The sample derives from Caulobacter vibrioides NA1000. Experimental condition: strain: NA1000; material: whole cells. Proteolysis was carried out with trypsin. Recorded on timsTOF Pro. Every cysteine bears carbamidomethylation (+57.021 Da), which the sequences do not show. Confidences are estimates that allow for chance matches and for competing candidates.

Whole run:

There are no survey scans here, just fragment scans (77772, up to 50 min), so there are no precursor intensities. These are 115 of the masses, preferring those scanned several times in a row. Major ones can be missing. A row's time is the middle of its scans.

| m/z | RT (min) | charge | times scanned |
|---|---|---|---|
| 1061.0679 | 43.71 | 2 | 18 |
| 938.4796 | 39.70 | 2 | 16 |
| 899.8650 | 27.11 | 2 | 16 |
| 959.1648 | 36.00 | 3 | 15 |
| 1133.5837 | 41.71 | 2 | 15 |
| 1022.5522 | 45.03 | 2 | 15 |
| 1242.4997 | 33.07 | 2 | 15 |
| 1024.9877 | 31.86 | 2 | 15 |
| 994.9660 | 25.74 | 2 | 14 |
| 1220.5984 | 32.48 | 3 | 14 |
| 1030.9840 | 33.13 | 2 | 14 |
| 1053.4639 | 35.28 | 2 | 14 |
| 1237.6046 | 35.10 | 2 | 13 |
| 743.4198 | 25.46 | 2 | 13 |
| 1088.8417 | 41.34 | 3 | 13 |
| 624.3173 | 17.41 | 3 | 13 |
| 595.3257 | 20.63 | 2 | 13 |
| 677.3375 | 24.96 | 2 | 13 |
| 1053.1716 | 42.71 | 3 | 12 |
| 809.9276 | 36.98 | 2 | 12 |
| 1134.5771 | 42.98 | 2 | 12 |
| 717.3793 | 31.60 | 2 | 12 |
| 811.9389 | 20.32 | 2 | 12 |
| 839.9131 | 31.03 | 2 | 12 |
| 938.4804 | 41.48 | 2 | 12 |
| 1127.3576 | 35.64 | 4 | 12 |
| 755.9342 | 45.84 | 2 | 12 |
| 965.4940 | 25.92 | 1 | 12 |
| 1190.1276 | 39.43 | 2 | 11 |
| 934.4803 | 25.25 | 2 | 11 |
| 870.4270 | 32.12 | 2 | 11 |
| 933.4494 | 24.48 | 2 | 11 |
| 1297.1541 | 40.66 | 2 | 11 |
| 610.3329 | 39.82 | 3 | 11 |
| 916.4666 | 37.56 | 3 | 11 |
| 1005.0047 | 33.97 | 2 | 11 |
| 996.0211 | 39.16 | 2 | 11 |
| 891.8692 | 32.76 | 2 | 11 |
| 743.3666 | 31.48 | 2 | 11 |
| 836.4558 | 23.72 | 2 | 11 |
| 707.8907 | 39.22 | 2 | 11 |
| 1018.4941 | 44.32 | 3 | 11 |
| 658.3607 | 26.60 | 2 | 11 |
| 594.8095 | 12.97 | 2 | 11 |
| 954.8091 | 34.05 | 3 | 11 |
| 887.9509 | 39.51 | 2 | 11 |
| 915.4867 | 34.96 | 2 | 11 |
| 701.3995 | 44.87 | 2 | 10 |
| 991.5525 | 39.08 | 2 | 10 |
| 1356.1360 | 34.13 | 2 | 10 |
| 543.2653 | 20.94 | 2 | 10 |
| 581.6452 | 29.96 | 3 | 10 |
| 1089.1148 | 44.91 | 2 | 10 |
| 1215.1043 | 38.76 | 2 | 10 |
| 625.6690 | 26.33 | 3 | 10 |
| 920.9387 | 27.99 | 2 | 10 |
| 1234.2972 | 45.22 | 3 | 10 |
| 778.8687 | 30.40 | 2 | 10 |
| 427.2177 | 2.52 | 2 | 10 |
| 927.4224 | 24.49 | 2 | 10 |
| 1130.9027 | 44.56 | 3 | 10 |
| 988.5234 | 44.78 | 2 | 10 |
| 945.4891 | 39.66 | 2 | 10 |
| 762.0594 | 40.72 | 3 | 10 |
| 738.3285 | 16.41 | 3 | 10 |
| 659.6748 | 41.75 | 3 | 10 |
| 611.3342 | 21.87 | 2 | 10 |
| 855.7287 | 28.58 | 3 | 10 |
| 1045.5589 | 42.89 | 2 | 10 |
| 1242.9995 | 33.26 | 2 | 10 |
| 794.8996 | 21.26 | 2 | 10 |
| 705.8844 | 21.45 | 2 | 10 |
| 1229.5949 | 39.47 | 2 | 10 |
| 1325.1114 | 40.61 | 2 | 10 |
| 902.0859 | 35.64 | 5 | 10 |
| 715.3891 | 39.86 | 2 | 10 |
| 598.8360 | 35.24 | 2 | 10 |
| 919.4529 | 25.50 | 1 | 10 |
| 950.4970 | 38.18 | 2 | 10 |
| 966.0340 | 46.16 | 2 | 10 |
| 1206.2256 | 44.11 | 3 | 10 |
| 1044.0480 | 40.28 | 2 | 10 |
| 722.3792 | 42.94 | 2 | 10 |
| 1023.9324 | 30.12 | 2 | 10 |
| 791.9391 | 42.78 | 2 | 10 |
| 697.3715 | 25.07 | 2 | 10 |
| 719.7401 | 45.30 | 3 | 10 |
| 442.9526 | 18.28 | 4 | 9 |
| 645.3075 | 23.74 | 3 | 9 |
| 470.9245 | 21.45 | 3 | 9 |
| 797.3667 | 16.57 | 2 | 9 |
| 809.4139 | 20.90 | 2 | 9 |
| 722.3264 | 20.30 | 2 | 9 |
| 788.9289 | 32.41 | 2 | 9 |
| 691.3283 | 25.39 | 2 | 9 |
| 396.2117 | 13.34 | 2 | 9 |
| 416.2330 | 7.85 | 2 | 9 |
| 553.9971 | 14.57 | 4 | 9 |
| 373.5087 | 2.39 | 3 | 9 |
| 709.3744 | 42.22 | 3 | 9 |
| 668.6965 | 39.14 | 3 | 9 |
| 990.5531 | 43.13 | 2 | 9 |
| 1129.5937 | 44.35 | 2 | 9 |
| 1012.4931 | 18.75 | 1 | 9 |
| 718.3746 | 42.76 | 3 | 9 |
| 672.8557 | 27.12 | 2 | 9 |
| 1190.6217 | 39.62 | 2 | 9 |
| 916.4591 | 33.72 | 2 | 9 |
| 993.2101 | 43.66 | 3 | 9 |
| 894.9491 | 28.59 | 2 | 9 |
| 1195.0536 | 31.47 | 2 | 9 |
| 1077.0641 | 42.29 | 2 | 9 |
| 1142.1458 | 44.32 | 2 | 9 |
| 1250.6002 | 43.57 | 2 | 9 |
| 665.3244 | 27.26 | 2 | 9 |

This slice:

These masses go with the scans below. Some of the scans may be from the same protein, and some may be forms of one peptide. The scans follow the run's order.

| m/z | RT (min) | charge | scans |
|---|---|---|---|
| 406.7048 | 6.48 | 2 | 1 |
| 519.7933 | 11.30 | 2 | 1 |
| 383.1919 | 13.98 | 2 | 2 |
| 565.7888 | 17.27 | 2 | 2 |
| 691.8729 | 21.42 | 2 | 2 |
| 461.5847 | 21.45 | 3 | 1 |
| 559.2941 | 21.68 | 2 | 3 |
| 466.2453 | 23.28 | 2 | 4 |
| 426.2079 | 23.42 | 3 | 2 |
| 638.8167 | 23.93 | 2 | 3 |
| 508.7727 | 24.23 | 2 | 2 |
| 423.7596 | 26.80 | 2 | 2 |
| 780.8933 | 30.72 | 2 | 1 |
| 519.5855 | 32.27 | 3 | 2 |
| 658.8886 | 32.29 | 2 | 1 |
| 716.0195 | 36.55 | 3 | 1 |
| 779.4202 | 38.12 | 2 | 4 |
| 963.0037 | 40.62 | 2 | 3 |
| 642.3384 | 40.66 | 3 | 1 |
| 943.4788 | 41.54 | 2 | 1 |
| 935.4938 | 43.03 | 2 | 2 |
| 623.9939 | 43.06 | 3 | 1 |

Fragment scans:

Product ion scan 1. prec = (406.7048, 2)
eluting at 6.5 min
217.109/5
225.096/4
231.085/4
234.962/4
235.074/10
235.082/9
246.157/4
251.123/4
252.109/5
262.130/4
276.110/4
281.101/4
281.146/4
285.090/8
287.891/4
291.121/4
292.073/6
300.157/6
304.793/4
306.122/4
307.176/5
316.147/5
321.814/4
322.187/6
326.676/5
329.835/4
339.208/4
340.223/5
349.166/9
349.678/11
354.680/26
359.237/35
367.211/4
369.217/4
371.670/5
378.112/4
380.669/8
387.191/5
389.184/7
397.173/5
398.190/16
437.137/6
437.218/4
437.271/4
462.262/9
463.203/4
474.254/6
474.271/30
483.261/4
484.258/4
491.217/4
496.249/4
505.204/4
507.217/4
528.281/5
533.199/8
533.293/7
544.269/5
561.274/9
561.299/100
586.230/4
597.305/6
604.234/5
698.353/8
Proposed sequence: NHSDLAR
Confidence: 0.99
From: DUF484 domain-containing protein (CCNA_00350, A0A0H3C6L2)
Assigned peaks: y2 (246.157), y3 (359.237), y4 (474.271), y5 (561.299), y6 (698.353), y6^2+ (349.678), b2 (252.109), y5-NH3 (544.269), b2-NH3 (235.082), b4-NH3 (437.137), precursor-NH3^2+ (398.190), int HS (225.096), int DLA (300.157)

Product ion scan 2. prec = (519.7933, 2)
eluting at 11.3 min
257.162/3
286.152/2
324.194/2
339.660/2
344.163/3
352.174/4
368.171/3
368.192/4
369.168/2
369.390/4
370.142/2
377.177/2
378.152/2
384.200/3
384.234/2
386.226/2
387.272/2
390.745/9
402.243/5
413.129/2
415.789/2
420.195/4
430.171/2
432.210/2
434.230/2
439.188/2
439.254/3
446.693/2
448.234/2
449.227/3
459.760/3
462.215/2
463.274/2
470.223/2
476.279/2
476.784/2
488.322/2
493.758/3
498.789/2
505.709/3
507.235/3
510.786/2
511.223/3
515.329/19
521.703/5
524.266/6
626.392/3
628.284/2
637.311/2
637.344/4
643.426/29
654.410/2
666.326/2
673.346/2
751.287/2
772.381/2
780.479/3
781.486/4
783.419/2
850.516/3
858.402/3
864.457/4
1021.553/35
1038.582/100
Proposed sequence: SGNHKIQVR
Confidence: 0.99
From: Large ribosomal subunit protein uL4 (rplD, B8H4D5)
Assigned peaks: y3 (402.243), y4 (515.329), y5 (643.426), y6 (780.479), y6^2+ (390.745), y8^2+ (476.279), b5 (524.266), b6 (637.344), b8 (864.457), y2-NH3 (257.162), y3-H2O (384.234), y5-NH3 (626.392), y7-NH3^2+ (439.254), b4-H2O (378.152), b5-NH3 (507.235), precursor-H2O^2+ (510.786), precursor (1038.582), y8^2+ iso1 (476.784)

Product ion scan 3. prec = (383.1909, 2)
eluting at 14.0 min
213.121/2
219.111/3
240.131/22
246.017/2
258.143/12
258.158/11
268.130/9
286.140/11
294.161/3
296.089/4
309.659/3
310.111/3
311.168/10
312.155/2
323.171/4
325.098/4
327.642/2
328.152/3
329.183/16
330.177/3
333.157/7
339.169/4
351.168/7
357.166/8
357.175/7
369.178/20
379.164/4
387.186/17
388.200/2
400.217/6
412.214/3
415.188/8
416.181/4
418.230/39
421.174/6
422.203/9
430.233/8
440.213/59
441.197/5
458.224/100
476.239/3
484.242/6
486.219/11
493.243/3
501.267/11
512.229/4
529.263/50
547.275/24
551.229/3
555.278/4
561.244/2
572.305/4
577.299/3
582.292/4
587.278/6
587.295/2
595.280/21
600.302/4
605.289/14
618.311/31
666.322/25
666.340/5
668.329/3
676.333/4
Proposed sequence: FAEKEAA
Confidence: 0.99
From: Large ribosomal subunit protein uL4 (rplD, B8H4D5)
Assigned peaks: y4 (418.230), y5 (547.275), y6 (618.311), y6^2+ (309.659), b2 (219.111), b5 (605.289), b6 (676.333), y4-H2O (400.217), y5-H2O (529.263), y6-H2O (600.302), b5-H2O (587.278), a5 (577.299), int AEK (329.183), int EKE-H2O (369.178), int EKE (387.186), int AEKE (458.224)

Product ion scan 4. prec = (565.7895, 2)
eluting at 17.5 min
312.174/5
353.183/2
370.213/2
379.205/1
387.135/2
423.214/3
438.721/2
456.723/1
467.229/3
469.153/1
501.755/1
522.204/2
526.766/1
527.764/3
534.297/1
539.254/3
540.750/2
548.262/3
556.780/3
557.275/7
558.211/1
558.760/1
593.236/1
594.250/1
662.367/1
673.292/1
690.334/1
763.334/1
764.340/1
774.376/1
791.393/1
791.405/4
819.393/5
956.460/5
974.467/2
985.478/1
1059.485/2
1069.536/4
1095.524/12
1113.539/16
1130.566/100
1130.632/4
Proposed sequence: no peptide assigned

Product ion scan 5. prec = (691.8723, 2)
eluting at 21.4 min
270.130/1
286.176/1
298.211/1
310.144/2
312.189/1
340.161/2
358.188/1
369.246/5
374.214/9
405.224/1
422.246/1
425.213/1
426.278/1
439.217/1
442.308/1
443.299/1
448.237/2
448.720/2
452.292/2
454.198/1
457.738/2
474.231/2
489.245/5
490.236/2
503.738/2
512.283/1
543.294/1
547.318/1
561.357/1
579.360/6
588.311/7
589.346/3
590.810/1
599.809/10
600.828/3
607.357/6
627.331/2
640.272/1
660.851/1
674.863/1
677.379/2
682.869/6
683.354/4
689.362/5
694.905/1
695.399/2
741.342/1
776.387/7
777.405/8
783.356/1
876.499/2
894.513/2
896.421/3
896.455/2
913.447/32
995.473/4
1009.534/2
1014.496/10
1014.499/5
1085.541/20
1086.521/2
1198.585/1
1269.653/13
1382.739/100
Proposed sequence: IALATHSTVDAQR
Confidence: 0.99
From: MCP-signal associated domain protein (CCNA_00888, A0A0H3C4V2)
Assigned peaks: y3 (374.214), y4 (489.245), y5 (588.311), y6 (689.362), y7 (776.387), y8 (913.447), y9 (1014.496), y10 (1085.541), y11^2+ (599.809), y12 (1269.653), b3 (298.211), b4 (369.246), b6 (607.357), b9 (894.513), b10 (1009.534), y8-NH3 (896.421), y8-NH3^2+ (448.720), y11-H2O^2+ (590.810), b5-H2O (452.292), b6-H2O (589.346), b9-H2O (876.499), a6 (579.360), precursor-H2O^2+ (682.869), precursor-NH3^2+ (683.354), precursor (1382.739), int LAT (286.176), int HSTV (425.213)

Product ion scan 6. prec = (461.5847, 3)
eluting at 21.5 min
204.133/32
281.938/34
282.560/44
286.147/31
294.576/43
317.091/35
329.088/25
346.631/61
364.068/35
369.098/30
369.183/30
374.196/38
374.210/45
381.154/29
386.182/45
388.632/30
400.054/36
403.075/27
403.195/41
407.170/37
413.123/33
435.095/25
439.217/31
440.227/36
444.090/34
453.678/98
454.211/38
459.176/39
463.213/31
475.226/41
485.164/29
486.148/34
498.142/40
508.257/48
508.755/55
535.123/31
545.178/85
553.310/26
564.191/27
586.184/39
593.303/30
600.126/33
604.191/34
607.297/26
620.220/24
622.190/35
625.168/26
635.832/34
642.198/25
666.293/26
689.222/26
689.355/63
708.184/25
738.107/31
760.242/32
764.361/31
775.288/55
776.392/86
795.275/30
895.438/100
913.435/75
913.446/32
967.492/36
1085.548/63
Same neutral mass as scan 5, in a different charge state and at about the same time. The peaks in common include scan 5's y3, y6, y7, y8 and y10.
Proposed sequence: IALATHSTVDAQR
Confidence: 0.90
From: MCP-signal associated domain protein (CCNA_00888, A0A0H3C4V2)
Assigned peaks: y3 (374.210), y6 (689.355), y7 (776.392), y8 (913.446), y10 (1085.548), y2-NH3 (286.147), y8-H2O (895.438)

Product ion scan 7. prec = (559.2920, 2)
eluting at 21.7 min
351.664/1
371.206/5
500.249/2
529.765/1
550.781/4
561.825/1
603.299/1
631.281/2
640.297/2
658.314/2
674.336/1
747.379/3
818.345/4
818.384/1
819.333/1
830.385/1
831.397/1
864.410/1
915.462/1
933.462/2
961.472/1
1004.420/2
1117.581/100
Proposed sequence: RVDEMAQLR
Confidence: 0.90
From: DUF484 domain-containing protein (CCNA_00350, A0A0H3C6L2)
Assigned peaks: y6 (747.379), y8 (961.472), b3 (371.206), b4 (500.249), b5 (631.281), b6^2+ (351.664), b7 (830.385), precursor-NH3^2+ (550.781), precursor (1117.581)

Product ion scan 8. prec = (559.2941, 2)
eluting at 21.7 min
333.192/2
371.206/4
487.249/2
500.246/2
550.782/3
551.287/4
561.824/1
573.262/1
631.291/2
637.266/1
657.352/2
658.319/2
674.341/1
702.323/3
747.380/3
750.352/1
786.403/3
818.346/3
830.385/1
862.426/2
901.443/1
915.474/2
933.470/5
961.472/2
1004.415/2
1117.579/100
The same precursor as scan 7 and at about the same time. The peaks in common include scan 7's b3, b4, b5, b7, y6 and y8.
Proposed sequence: RVDEMAQLR
Confidence: 0.90
From: DUF484 domain-containing protein (CCNA_00350, A0A0H3C6L2)
Assigned peaks: y6 (747.380), y8 (961.472), b3 (371.206), b4 (500.246), b5 (631.291), b6 (702.323), b7 (830.385), precursor-NH3^2+ (550.782), precursor (1117.579)
Likely also present: GKFEGLGPDAK (2+), giving b3 (333.192), y5 (487.249), y7 (657.352), y8 (786.403), b9 (901.443), y9 (933.470)

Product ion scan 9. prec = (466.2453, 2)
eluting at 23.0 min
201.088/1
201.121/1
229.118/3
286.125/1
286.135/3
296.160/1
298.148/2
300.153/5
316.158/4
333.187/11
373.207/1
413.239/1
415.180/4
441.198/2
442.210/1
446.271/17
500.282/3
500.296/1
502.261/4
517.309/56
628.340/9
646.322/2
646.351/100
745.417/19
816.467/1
Proposed sequence: DAVEAISAR
Confidence: 0.99
From: Large ribosomal subunit protein uL4 (rplD, B8H4D5)
Assigned peaks: y3 (333.187), y4 (446.271), y5 (517.309), y6 (646.351), y7 (745.417), y7^2+ (373.207), y8 (816.467), b3 (286.135), b4 (415.180), y3-NH3 (316.158), y5-NH3 (500.282), y6-H2O (628.340), int EA (201.088), int IS (201.121), int VE (229.118), int AVE (300.153), int VEAI (413.239)

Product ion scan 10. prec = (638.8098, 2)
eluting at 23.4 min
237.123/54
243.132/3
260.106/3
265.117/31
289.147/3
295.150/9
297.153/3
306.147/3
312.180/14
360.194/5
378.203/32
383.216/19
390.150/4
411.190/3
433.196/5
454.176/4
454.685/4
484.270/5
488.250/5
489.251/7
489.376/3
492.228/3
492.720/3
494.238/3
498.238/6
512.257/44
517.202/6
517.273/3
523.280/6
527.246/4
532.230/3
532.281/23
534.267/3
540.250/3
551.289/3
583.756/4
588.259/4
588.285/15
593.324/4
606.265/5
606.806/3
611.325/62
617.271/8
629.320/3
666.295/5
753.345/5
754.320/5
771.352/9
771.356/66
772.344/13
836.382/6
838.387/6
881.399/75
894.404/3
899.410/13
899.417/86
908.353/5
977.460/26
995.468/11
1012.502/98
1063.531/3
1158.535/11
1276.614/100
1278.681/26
Proposed sequence: TYLQCVEAHR
Confidence: 0.99
From: MCP-signal associated domain protein (CCNA_00888, A0A0H3C4V2)
Assigned peaks: y2 (312.180), y3 (383.216), y4 (512.257), y5 (611.325), y6 (771.356), y7 (899.417), y8 (1012.502), y9^2+ (588.285), b2 (265.117), b3 (378.203), b5 (666.295), b7 (894.404), y2-NH3 (295.150), y6-H2O (753.345), y7-H2O (881.399), y8-NH3 (995.468), y8-NH3^2+ (498.238), y9-NH3 (1158.535), b3-H2O (360.194), b4-H2O (488.250), a2 (237.123), precursor (1276.614), int CV (260.106)

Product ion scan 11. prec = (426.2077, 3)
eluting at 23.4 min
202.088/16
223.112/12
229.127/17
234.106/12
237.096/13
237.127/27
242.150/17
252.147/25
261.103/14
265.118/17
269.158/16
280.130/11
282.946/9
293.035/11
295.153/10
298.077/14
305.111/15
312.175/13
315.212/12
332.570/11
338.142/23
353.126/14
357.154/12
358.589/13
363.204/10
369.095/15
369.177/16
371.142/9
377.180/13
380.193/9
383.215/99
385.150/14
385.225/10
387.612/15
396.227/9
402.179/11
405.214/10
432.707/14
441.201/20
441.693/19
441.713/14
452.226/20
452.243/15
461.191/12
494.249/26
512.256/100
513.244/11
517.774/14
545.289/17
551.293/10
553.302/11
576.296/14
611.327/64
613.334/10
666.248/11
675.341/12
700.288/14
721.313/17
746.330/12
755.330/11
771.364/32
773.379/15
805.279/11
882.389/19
The same neutral mass as scan 10, in a different charge state and at about the same time. The peaks in common include that scan's b2, y2, y3, y4, y5 and y6.
Proposed sequence: TYLQCVEAHR
Confidence: 0.99
From: MCP-signal associated domain protein (CCNA_00888, A0A0H3C4V2)
Assigned peaks: y2 (312.175), y3 (383.215), y4 (512.256), y5 (611.327), y6 (771.364), b2 (265.118), y2-NH3 (295.153), y4-H2O (494.249), y6-H2O^2+ (377.180), y7-NH3 (882.389), y7-H2O^2+ (441.201), y7-NH3^2+ (441.693), a2 (237.127), int LQ (242.150), int LQC (402.179), int YLQ (405.214)

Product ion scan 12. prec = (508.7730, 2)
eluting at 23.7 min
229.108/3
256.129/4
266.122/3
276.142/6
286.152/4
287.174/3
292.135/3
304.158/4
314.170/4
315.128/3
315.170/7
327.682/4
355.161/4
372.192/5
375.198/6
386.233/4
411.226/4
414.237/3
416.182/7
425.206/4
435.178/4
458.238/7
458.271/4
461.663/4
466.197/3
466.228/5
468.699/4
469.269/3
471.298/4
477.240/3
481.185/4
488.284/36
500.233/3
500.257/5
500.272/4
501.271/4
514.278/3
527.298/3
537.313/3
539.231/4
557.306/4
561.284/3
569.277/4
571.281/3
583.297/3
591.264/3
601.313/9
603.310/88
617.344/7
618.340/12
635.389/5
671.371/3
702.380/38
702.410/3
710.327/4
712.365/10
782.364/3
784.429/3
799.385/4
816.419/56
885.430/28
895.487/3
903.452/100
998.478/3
Proposed sequence: ISNVDLAER
Confidence: 0.99
From: AsnC-family transcriptional regulator (CCNA_02618, A0A0H3C9J5)
Assigned peaks: y2 (304.158), y3 (375.198), y4 (488.284), y5 (603.310), y6 (702.380), y7 (816.419), y8 (903.452), b3 (315.170), b4 (414.237), y2-H2O (286.152), y7-NH3 (799.385), y8-H2O (885.430), a3 (287.174), precursor-NH3^2+ (500.257), int LAE (314.170)

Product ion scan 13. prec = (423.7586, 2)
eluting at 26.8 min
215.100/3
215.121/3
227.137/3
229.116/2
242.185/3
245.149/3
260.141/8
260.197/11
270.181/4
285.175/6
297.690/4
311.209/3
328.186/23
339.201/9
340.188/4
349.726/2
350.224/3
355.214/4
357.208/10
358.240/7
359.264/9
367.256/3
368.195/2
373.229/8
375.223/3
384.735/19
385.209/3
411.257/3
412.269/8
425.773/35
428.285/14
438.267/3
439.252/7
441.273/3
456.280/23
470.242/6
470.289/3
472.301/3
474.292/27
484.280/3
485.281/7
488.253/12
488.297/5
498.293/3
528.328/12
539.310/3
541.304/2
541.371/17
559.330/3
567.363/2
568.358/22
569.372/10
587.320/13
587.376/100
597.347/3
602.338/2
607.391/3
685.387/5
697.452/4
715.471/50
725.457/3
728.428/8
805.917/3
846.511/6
Proposed sequence: MKLDVIK
Confidence: 0.99
From: Large ribosomal subunit protein uL4 (rplD, B8H4D5)
Assigned peaks: y2 (260.197), y3 (359.264), y4 (474.292), y5 (587.376), y6 (715.471), y6^2+ (358.240), b2 (260.141), b3 (373.229), b4 (488.253), b5 (587.320), y2-H2O (242.185), y4-H2O (456.280), y5-H2O (569.372), y6-H2O (697.452), y6-NH3^2+ (349.726), b3-H2O (355.214), b4-H2O (470.242), a5 (559.330), precursor (846.511), int DV (215.100), int LDV (328.186), int LDVI (441.273)

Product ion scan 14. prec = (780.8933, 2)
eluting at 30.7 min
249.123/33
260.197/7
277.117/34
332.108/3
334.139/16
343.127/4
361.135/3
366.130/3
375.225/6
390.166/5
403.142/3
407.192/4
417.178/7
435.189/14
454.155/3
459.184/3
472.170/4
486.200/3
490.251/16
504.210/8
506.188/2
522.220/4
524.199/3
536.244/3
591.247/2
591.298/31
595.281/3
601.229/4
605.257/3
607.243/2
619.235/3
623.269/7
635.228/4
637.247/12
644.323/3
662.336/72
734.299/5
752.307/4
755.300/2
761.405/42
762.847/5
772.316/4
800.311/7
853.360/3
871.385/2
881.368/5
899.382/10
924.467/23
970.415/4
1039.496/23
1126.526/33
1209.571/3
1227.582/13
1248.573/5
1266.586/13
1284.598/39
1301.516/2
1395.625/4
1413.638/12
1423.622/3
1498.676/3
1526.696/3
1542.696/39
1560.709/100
Proposed sequence: unassigned
Some peaks fit a peptide that may have been co-isolated: FEGTSDYVATDDLK (2+), giving y2 (260.197), b2 (277.117), b3 (334.139), y3 (375.225), b4 (435.189), y4 (490.251), b5 (522.220), y5 (591.298), b6 (637.247), y6 (662.336), y7 (761.405), b7 (800.311), b8 (899.382), y8 (924.467), b9 (970.415), y9 (1039.496), y10 (1126.526), y11 (1227.582), y12 (1284.598), b12 (1301.516), y13 (1413.638)

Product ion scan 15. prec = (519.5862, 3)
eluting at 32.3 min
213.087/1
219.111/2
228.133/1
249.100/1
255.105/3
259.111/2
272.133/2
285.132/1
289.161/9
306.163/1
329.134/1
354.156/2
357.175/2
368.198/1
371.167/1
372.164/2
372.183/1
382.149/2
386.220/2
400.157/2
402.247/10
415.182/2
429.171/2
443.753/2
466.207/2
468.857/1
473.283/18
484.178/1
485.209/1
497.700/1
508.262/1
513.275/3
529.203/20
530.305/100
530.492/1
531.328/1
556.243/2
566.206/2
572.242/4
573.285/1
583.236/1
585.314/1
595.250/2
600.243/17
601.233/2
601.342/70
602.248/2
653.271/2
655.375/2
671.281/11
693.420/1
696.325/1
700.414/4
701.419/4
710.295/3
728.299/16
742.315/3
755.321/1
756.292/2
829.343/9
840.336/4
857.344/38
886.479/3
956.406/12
Proposed sequence: DFHEAAGEVAGAINR
Confidence: 0.99
From: MCP-signal associated domain protein (CCNA_00888, A0A0H3C4V2)
Assigned peaks: y2 (289.161), y3 (402.247), y4 (473.283), y5 (530.305), y6 (601.342), y7 (700.414), y9 (886.479), b3 (400.157), b4 (529.203), b5 (600.243), b6 (671.281), b7 (728.299), b8 (857.344), b8^2+ (429.171), b9 (956.406), y2-NH3 (272.133), y5-NH3 (513.275), b3-H2O (382.149), b6-H2O (653.271), b7-H2O (710.295), a3 (372.164), a5 (572.242), a8 (829.343), int IN (228.133), int FH (285.132), int AGEV (357.175)

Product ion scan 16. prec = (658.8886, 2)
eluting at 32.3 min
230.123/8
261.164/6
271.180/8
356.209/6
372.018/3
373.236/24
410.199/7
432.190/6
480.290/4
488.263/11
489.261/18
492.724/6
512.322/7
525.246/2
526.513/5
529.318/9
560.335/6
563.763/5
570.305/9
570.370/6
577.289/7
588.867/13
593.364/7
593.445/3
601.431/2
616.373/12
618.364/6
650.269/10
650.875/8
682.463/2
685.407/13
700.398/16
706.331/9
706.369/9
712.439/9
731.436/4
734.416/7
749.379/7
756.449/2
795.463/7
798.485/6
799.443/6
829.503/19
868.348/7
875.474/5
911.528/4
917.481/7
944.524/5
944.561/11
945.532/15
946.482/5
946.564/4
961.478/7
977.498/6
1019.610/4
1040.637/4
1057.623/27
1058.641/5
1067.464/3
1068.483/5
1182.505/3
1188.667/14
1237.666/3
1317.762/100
Relative to scan 13, this peptide measures about 470.26 Da heavier. Recurring here: that scan's b4. Moved by the same mass, divided by the ion's charge: scan 13's y5 to 1057.623 (y10 here), y6^2+ to 593.364 (y11^2+ here).
Proposed sequence: MKLDVIKLDGGK
Confidence: 0.99
From: Large ribosomal subunit protein uL4 (rplD, B8H4D5)
Assigned peaks: y5 (489.261), y8 (829.503), y9 (944.524), y10 (1057.623), y10^2+ (529.318), y11^2+ (593.364), b4 (488.263), b6 (700.398), y7-H2O (712.439), b5-NH3 (570.305)

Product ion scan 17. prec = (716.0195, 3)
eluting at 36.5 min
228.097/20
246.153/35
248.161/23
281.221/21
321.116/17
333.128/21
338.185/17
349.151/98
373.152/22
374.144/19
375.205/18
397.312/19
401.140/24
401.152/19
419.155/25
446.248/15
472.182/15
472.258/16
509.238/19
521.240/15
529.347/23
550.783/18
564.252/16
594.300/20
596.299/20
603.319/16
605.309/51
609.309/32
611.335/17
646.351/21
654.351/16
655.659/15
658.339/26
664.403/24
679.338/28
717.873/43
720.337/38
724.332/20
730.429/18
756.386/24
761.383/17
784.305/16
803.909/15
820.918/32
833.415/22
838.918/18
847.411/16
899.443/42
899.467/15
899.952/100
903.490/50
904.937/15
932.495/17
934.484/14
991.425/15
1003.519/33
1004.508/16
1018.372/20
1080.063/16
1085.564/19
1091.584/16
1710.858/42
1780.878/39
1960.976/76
Proposed sequence: ANYSAQAQTHAAVIDMLDAR
Confidence: 0.99
From: DUF484 domain-containing protein (CCNA_00350, A0A0H3C6L2)
Assigned peaks: y2 (246.153), y5 (605.309), y6 (720.337), y7 (833.415), y8 (932.495), y9 (1003.519), y14^2+ (756.386), y16 (1710.858), y17^2+ (899.443), y18 (1960.976), b3 (349.151), y16-NH3^2+ (847.411), y17-NH3 (1780.878), b4-NH3 (419.155)

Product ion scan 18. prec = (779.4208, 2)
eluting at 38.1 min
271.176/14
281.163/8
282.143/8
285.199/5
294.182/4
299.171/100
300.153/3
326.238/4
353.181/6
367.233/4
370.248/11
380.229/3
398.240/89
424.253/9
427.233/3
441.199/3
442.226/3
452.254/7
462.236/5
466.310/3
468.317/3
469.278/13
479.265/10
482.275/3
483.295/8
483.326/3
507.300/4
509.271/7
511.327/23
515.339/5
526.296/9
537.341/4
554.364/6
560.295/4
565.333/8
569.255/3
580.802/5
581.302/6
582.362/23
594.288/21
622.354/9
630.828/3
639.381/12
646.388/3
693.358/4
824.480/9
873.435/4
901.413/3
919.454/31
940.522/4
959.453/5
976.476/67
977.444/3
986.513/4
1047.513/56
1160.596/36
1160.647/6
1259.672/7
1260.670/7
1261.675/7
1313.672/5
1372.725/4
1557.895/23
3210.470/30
Proposed sequence: NALVIAGPEVDANFK
Confidence: 0.99
From: Large ribosomal subunit protein uL4 (rplD, B8H4D5)
Assigned peaks: y2 (294.182), y4 (479.265), y5 (594.288), y6 (693.358), y8 (919.454), y9 (976.476), y10 (1047.513), y11 (1160.596), y11^2+ (580.802), y12 (1259.672), b3 (299.171), b4 (398.240), b5 (511.327), b6 (582.362), b7 (639.381), y4-NH3 (462.236), y9-NH3 (959.453), b3-H2O (281.163), b3-NH3 (282.143), b4-H2O (380.229), b6-NH3 (565.333), b7-NH3 (622.354), a3 (271.176), a4 (370.248), a5 (483.326), a6 (554.364), int PEVD (441.199), y11^2+ iso1 (581.302), y12 iso1 (1260.670), y12 iso2 (1261.675)

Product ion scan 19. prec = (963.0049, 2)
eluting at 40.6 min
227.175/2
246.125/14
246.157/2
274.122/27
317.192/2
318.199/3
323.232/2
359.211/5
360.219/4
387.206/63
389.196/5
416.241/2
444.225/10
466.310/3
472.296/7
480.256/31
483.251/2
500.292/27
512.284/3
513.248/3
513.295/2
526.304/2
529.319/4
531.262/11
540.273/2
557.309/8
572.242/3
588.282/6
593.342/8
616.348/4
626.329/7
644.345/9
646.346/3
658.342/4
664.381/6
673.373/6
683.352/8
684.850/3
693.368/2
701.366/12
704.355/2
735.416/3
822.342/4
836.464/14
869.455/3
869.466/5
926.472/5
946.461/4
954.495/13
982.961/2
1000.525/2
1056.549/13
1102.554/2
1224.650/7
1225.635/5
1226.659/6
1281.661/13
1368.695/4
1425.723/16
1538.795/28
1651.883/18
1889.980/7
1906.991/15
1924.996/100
Proposed sequence: CLIIGSGPAGYTAAIYAAR
Confidence: 0.99
From: Thioredoxin reductase (CCNA_02964, A0A0H3CAF0)
Assigned peaks: y2 (246.157), y3 (317.192), y4 (480.256), y5 (593.342), y6 (664.381), y7 (735.416), y8 (836.464), y10 (1056.549), y12 (1224.650), y13 (1281.661), y14 (1368.695), y14^2+ (684.850), y15 (1425.723), y16 (1538.795), y17 (1651.883), b2 (274.122), b3 (387.206), b4 (500.292), b5 (557.309), b6 (644.345), b7 (701.366), b9 (869.455), b10 (926.472), y15-H2O^2+ (704.355), b6-H2O (626.329), b7-H2O (683.352), a2 (246.125), a3 (359.211), a4 (472.296), a5 (529.319), a6 (616.348), a7 (673.373), precursor-NH3^2+ (954.495), precursor (1924.996), int LI (227.175)

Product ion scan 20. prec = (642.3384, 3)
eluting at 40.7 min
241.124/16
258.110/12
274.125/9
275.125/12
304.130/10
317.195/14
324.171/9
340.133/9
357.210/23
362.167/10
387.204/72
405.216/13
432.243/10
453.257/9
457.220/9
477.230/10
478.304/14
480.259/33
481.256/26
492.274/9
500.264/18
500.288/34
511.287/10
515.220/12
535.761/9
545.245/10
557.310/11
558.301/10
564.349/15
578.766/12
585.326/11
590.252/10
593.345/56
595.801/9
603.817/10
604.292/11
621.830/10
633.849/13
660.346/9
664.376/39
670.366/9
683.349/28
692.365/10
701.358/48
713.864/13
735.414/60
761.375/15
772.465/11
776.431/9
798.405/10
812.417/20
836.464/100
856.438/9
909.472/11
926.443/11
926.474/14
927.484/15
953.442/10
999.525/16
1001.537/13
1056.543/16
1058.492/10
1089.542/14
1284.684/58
Same neutral mass as scan 19, in a different charge state and at about the same time. Shared peaks include that scan's b10, y3, y4, y5, y6, y7, y8 and y10.
Proposed sequence: CLIIGSGPAGYTAAIYAAR
Confidence: 0.99
From: Thioredoxin reductase (CCNA_02964, A0A0H3CAF0)
Assigned peaks: y3 (317.195), y4 (480.259), y5 (593.345), y6 (664.376), y7 (735.414), y8 (836.464), y9 (999.525), y9^2+ (500.264), y10 (1056.543), b2 (274.125), b3 (387.204), b4 (500.288), b5 (557.310), b7 (701.358), b8 (798.405), b10 (926.474), b11 (1089.542), y12-H2O^2+ (603.817), y16-NH3^2+ (761.375), b7-H2O (683.349), int TAAI (357.210), b10 iso1 (927.484)

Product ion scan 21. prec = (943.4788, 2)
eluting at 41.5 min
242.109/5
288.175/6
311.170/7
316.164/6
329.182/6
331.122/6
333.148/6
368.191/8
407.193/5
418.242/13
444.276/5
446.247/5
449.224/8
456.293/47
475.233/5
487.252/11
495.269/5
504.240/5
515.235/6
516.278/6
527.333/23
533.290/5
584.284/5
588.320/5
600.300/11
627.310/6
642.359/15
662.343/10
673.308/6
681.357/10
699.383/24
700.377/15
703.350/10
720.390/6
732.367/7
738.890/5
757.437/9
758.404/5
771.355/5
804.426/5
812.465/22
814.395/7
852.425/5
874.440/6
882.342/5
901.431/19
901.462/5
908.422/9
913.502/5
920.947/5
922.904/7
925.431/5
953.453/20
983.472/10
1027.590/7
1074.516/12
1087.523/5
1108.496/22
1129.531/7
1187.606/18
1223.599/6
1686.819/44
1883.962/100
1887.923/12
Proposed sequence: ALAESQVDM[+15.9949]LLGDAPIAR
Confidence: 0.90
From: DUF484 domain-containing protein (CCNA_00350, A0A0H3C6L2)
Assigned peaks: y4 (456.293), y5 (527.333), y6 (642.359), y7 (699.383), y8 (812.465), b6 (600.300), b8 (814.395), b10 (1074.516), b11 (1187.606), b7-H2O (681.357)

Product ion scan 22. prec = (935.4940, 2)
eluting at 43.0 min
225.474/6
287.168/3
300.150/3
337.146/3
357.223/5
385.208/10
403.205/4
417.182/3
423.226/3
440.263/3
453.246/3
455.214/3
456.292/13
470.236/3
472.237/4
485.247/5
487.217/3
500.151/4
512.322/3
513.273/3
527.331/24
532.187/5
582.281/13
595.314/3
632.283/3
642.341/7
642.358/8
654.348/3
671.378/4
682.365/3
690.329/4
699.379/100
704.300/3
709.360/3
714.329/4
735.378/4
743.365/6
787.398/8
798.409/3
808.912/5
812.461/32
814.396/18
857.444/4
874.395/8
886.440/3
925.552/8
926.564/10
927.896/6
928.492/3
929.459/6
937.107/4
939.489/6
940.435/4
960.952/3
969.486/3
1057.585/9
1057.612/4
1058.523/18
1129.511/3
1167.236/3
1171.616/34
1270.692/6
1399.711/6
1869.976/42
Against scan 21, the neutral mass is about 15.97 Da lighter. Recurring here: that scan's b8, y4, y5, y6 and y8. Shifted by that mass: scan 21's b10 to 1058.523, b11 to 1171.616.
Proposed sequence: ALAESQVDMLLGDAPIAR
Confidence: 0.99
From: DUF484 domain-containing protein (CCNA_00350, A0A0H3C6L2)
Assigned peaks: y4 (456.292), y5 (527.331), y6 (642.358), y8 (812.461), y9 (925.552), y12 (1270.692), b4 (385.208), b5 (472.237), b7 (699.379), b8 (814.396), b10 (1058.523), b11 (1171.616), y7-NH3 (682.365), b6-H2O (582.281), a7 (671.378), precursor (1869.976)

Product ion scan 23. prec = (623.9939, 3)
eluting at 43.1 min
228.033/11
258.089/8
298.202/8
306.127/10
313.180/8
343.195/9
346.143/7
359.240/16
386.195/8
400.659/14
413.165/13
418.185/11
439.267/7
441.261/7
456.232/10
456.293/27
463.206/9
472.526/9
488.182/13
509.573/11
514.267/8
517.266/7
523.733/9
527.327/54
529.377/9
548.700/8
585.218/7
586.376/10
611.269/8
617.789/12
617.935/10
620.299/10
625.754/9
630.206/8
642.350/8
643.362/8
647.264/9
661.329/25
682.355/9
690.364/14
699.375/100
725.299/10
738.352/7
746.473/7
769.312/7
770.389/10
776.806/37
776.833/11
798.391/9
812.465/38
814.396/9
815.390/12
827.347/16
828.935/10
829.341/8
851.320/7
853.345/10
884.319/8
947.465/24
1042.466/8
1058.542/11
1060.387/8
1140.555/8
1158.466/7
The same neutral mass as scan 22, at another charge and at about the same time. The peaks in common include scan 22's b7, b8, y4, y5, y6 and y8.
Proposed sequence: ALAESQVDMLLGDAPIAR
Confidence: 0.90
From: DUF484 domain-containing protein (CCNA_00350, A0A0H3C6L2)
Assigned peaks: y3 (359.240), y4 (456.293), y5 (527.327), y6 (642.350), y8 (812.465), b7 (699.375), b8 (814.396), y4-NH3 (439.267), y7-NH3 (682.355), int VDM (346.143)

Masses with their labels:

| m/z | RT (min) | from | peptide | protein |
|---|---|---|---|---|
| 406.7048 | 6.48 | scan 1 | NHSDLAR | DUF484 domain-containing protein (A0A0H3C6L2) |
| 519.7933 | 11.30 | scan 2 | SGNHKIQVR | rplD |
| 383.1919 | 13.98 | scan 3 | FAEKEAA | rplD |
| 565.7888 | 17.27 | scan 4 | unassigned | - |
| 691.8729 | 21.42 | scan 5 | IALATHSTVDAQR | MCP-signal associated domain protein (A0A0H3C4V2) |
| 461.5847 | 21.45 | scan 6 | IALATHSTVDAQR | MCP-signal associated domain protein (A0A0H3C4V2) |
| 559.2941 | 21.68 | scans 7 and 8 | RVDEMAQLR | DUF484 domain-containing protein (A0A0H3C6L2) |
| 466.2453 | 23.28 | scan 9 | DAVEAISAR | rplD |
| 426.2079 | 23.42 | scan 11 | TYLQCVEAHR | MCP-signal associated domain protein (A0A0H3C4V2) |
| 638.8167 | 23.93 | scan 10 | TYLQCVEAHR | MCP-signal associated domain protein (A0A0H3C4V2) |
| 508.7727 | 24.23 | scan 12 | ISNVDLAER | AsnC-family transcriptional regulator (A0A0H3C9J5) |
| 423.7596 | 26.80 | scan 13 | MKLDVIK | rplD |
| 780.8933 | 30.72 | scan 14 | unassigned | - |
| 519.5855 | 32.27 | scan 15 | DFHEAAGEVAGAINR | MCP-signal associated domain protein (A0A0H3C4V2) |
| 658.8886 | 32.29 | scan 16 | MKLDVIKLDGGK | rplD |
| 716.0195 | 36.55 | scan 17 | ANYSAQAQTHAAVIDMLDAR | DUF484 domain-containing protein (A0A0H3C6L2) |
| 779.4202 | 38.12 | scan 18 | NALVIAGPEVDANFK | rplD |
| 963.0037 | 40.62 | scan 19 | CLIIGSGPAGYTAAIYAAR | Thioredoxin reductase (A0A0H3CAF0) |
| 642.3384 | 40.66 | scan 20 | CLIIGSGPAGYTAAIYAAR | Thioredoxin reductase (A0A0H3CAF0) |
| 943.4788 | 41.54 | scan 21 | ALAESQVDM[+15.9949]LLGDAPIAR | DUF484 domain-containing protein (A0A0H3C6L2) |
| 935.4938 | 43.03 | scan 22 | ALAESQVDMLLGDAPIAR | DUF484 domain-containing protein (A0A0H3C6L2) |
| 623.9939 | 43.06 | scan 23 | ALAESQVDMLLGDAPIAR | DUF484 domain-containing protein (A0A0H3C6L2) |

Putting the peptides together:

- Scans 1, 7, 8, 17, 21, 22 and 23: 4 peptides of DUF484 domain-containing protein (CCNA_00350, A0A0H3C6L2). These scans cover residues 79-114 and 136-153 of its 226 residues.
- Scans 2, 3, 9, 13, 16 and 18: 6 peptides of Large ribosomal subunit protein uL4 (rplD, B8H4D5). These scans cover residues 1-12, 46-54, 150-164 and 197-212 of its 212 residues.
- Scans 5, 6, 10, 11 and 15: 3 peptides of MCP-signal associated domain protein (CCNA_00888, A0A0H3C4V2). These scans cover residues 19-31 and 57-81 of its 117 residues.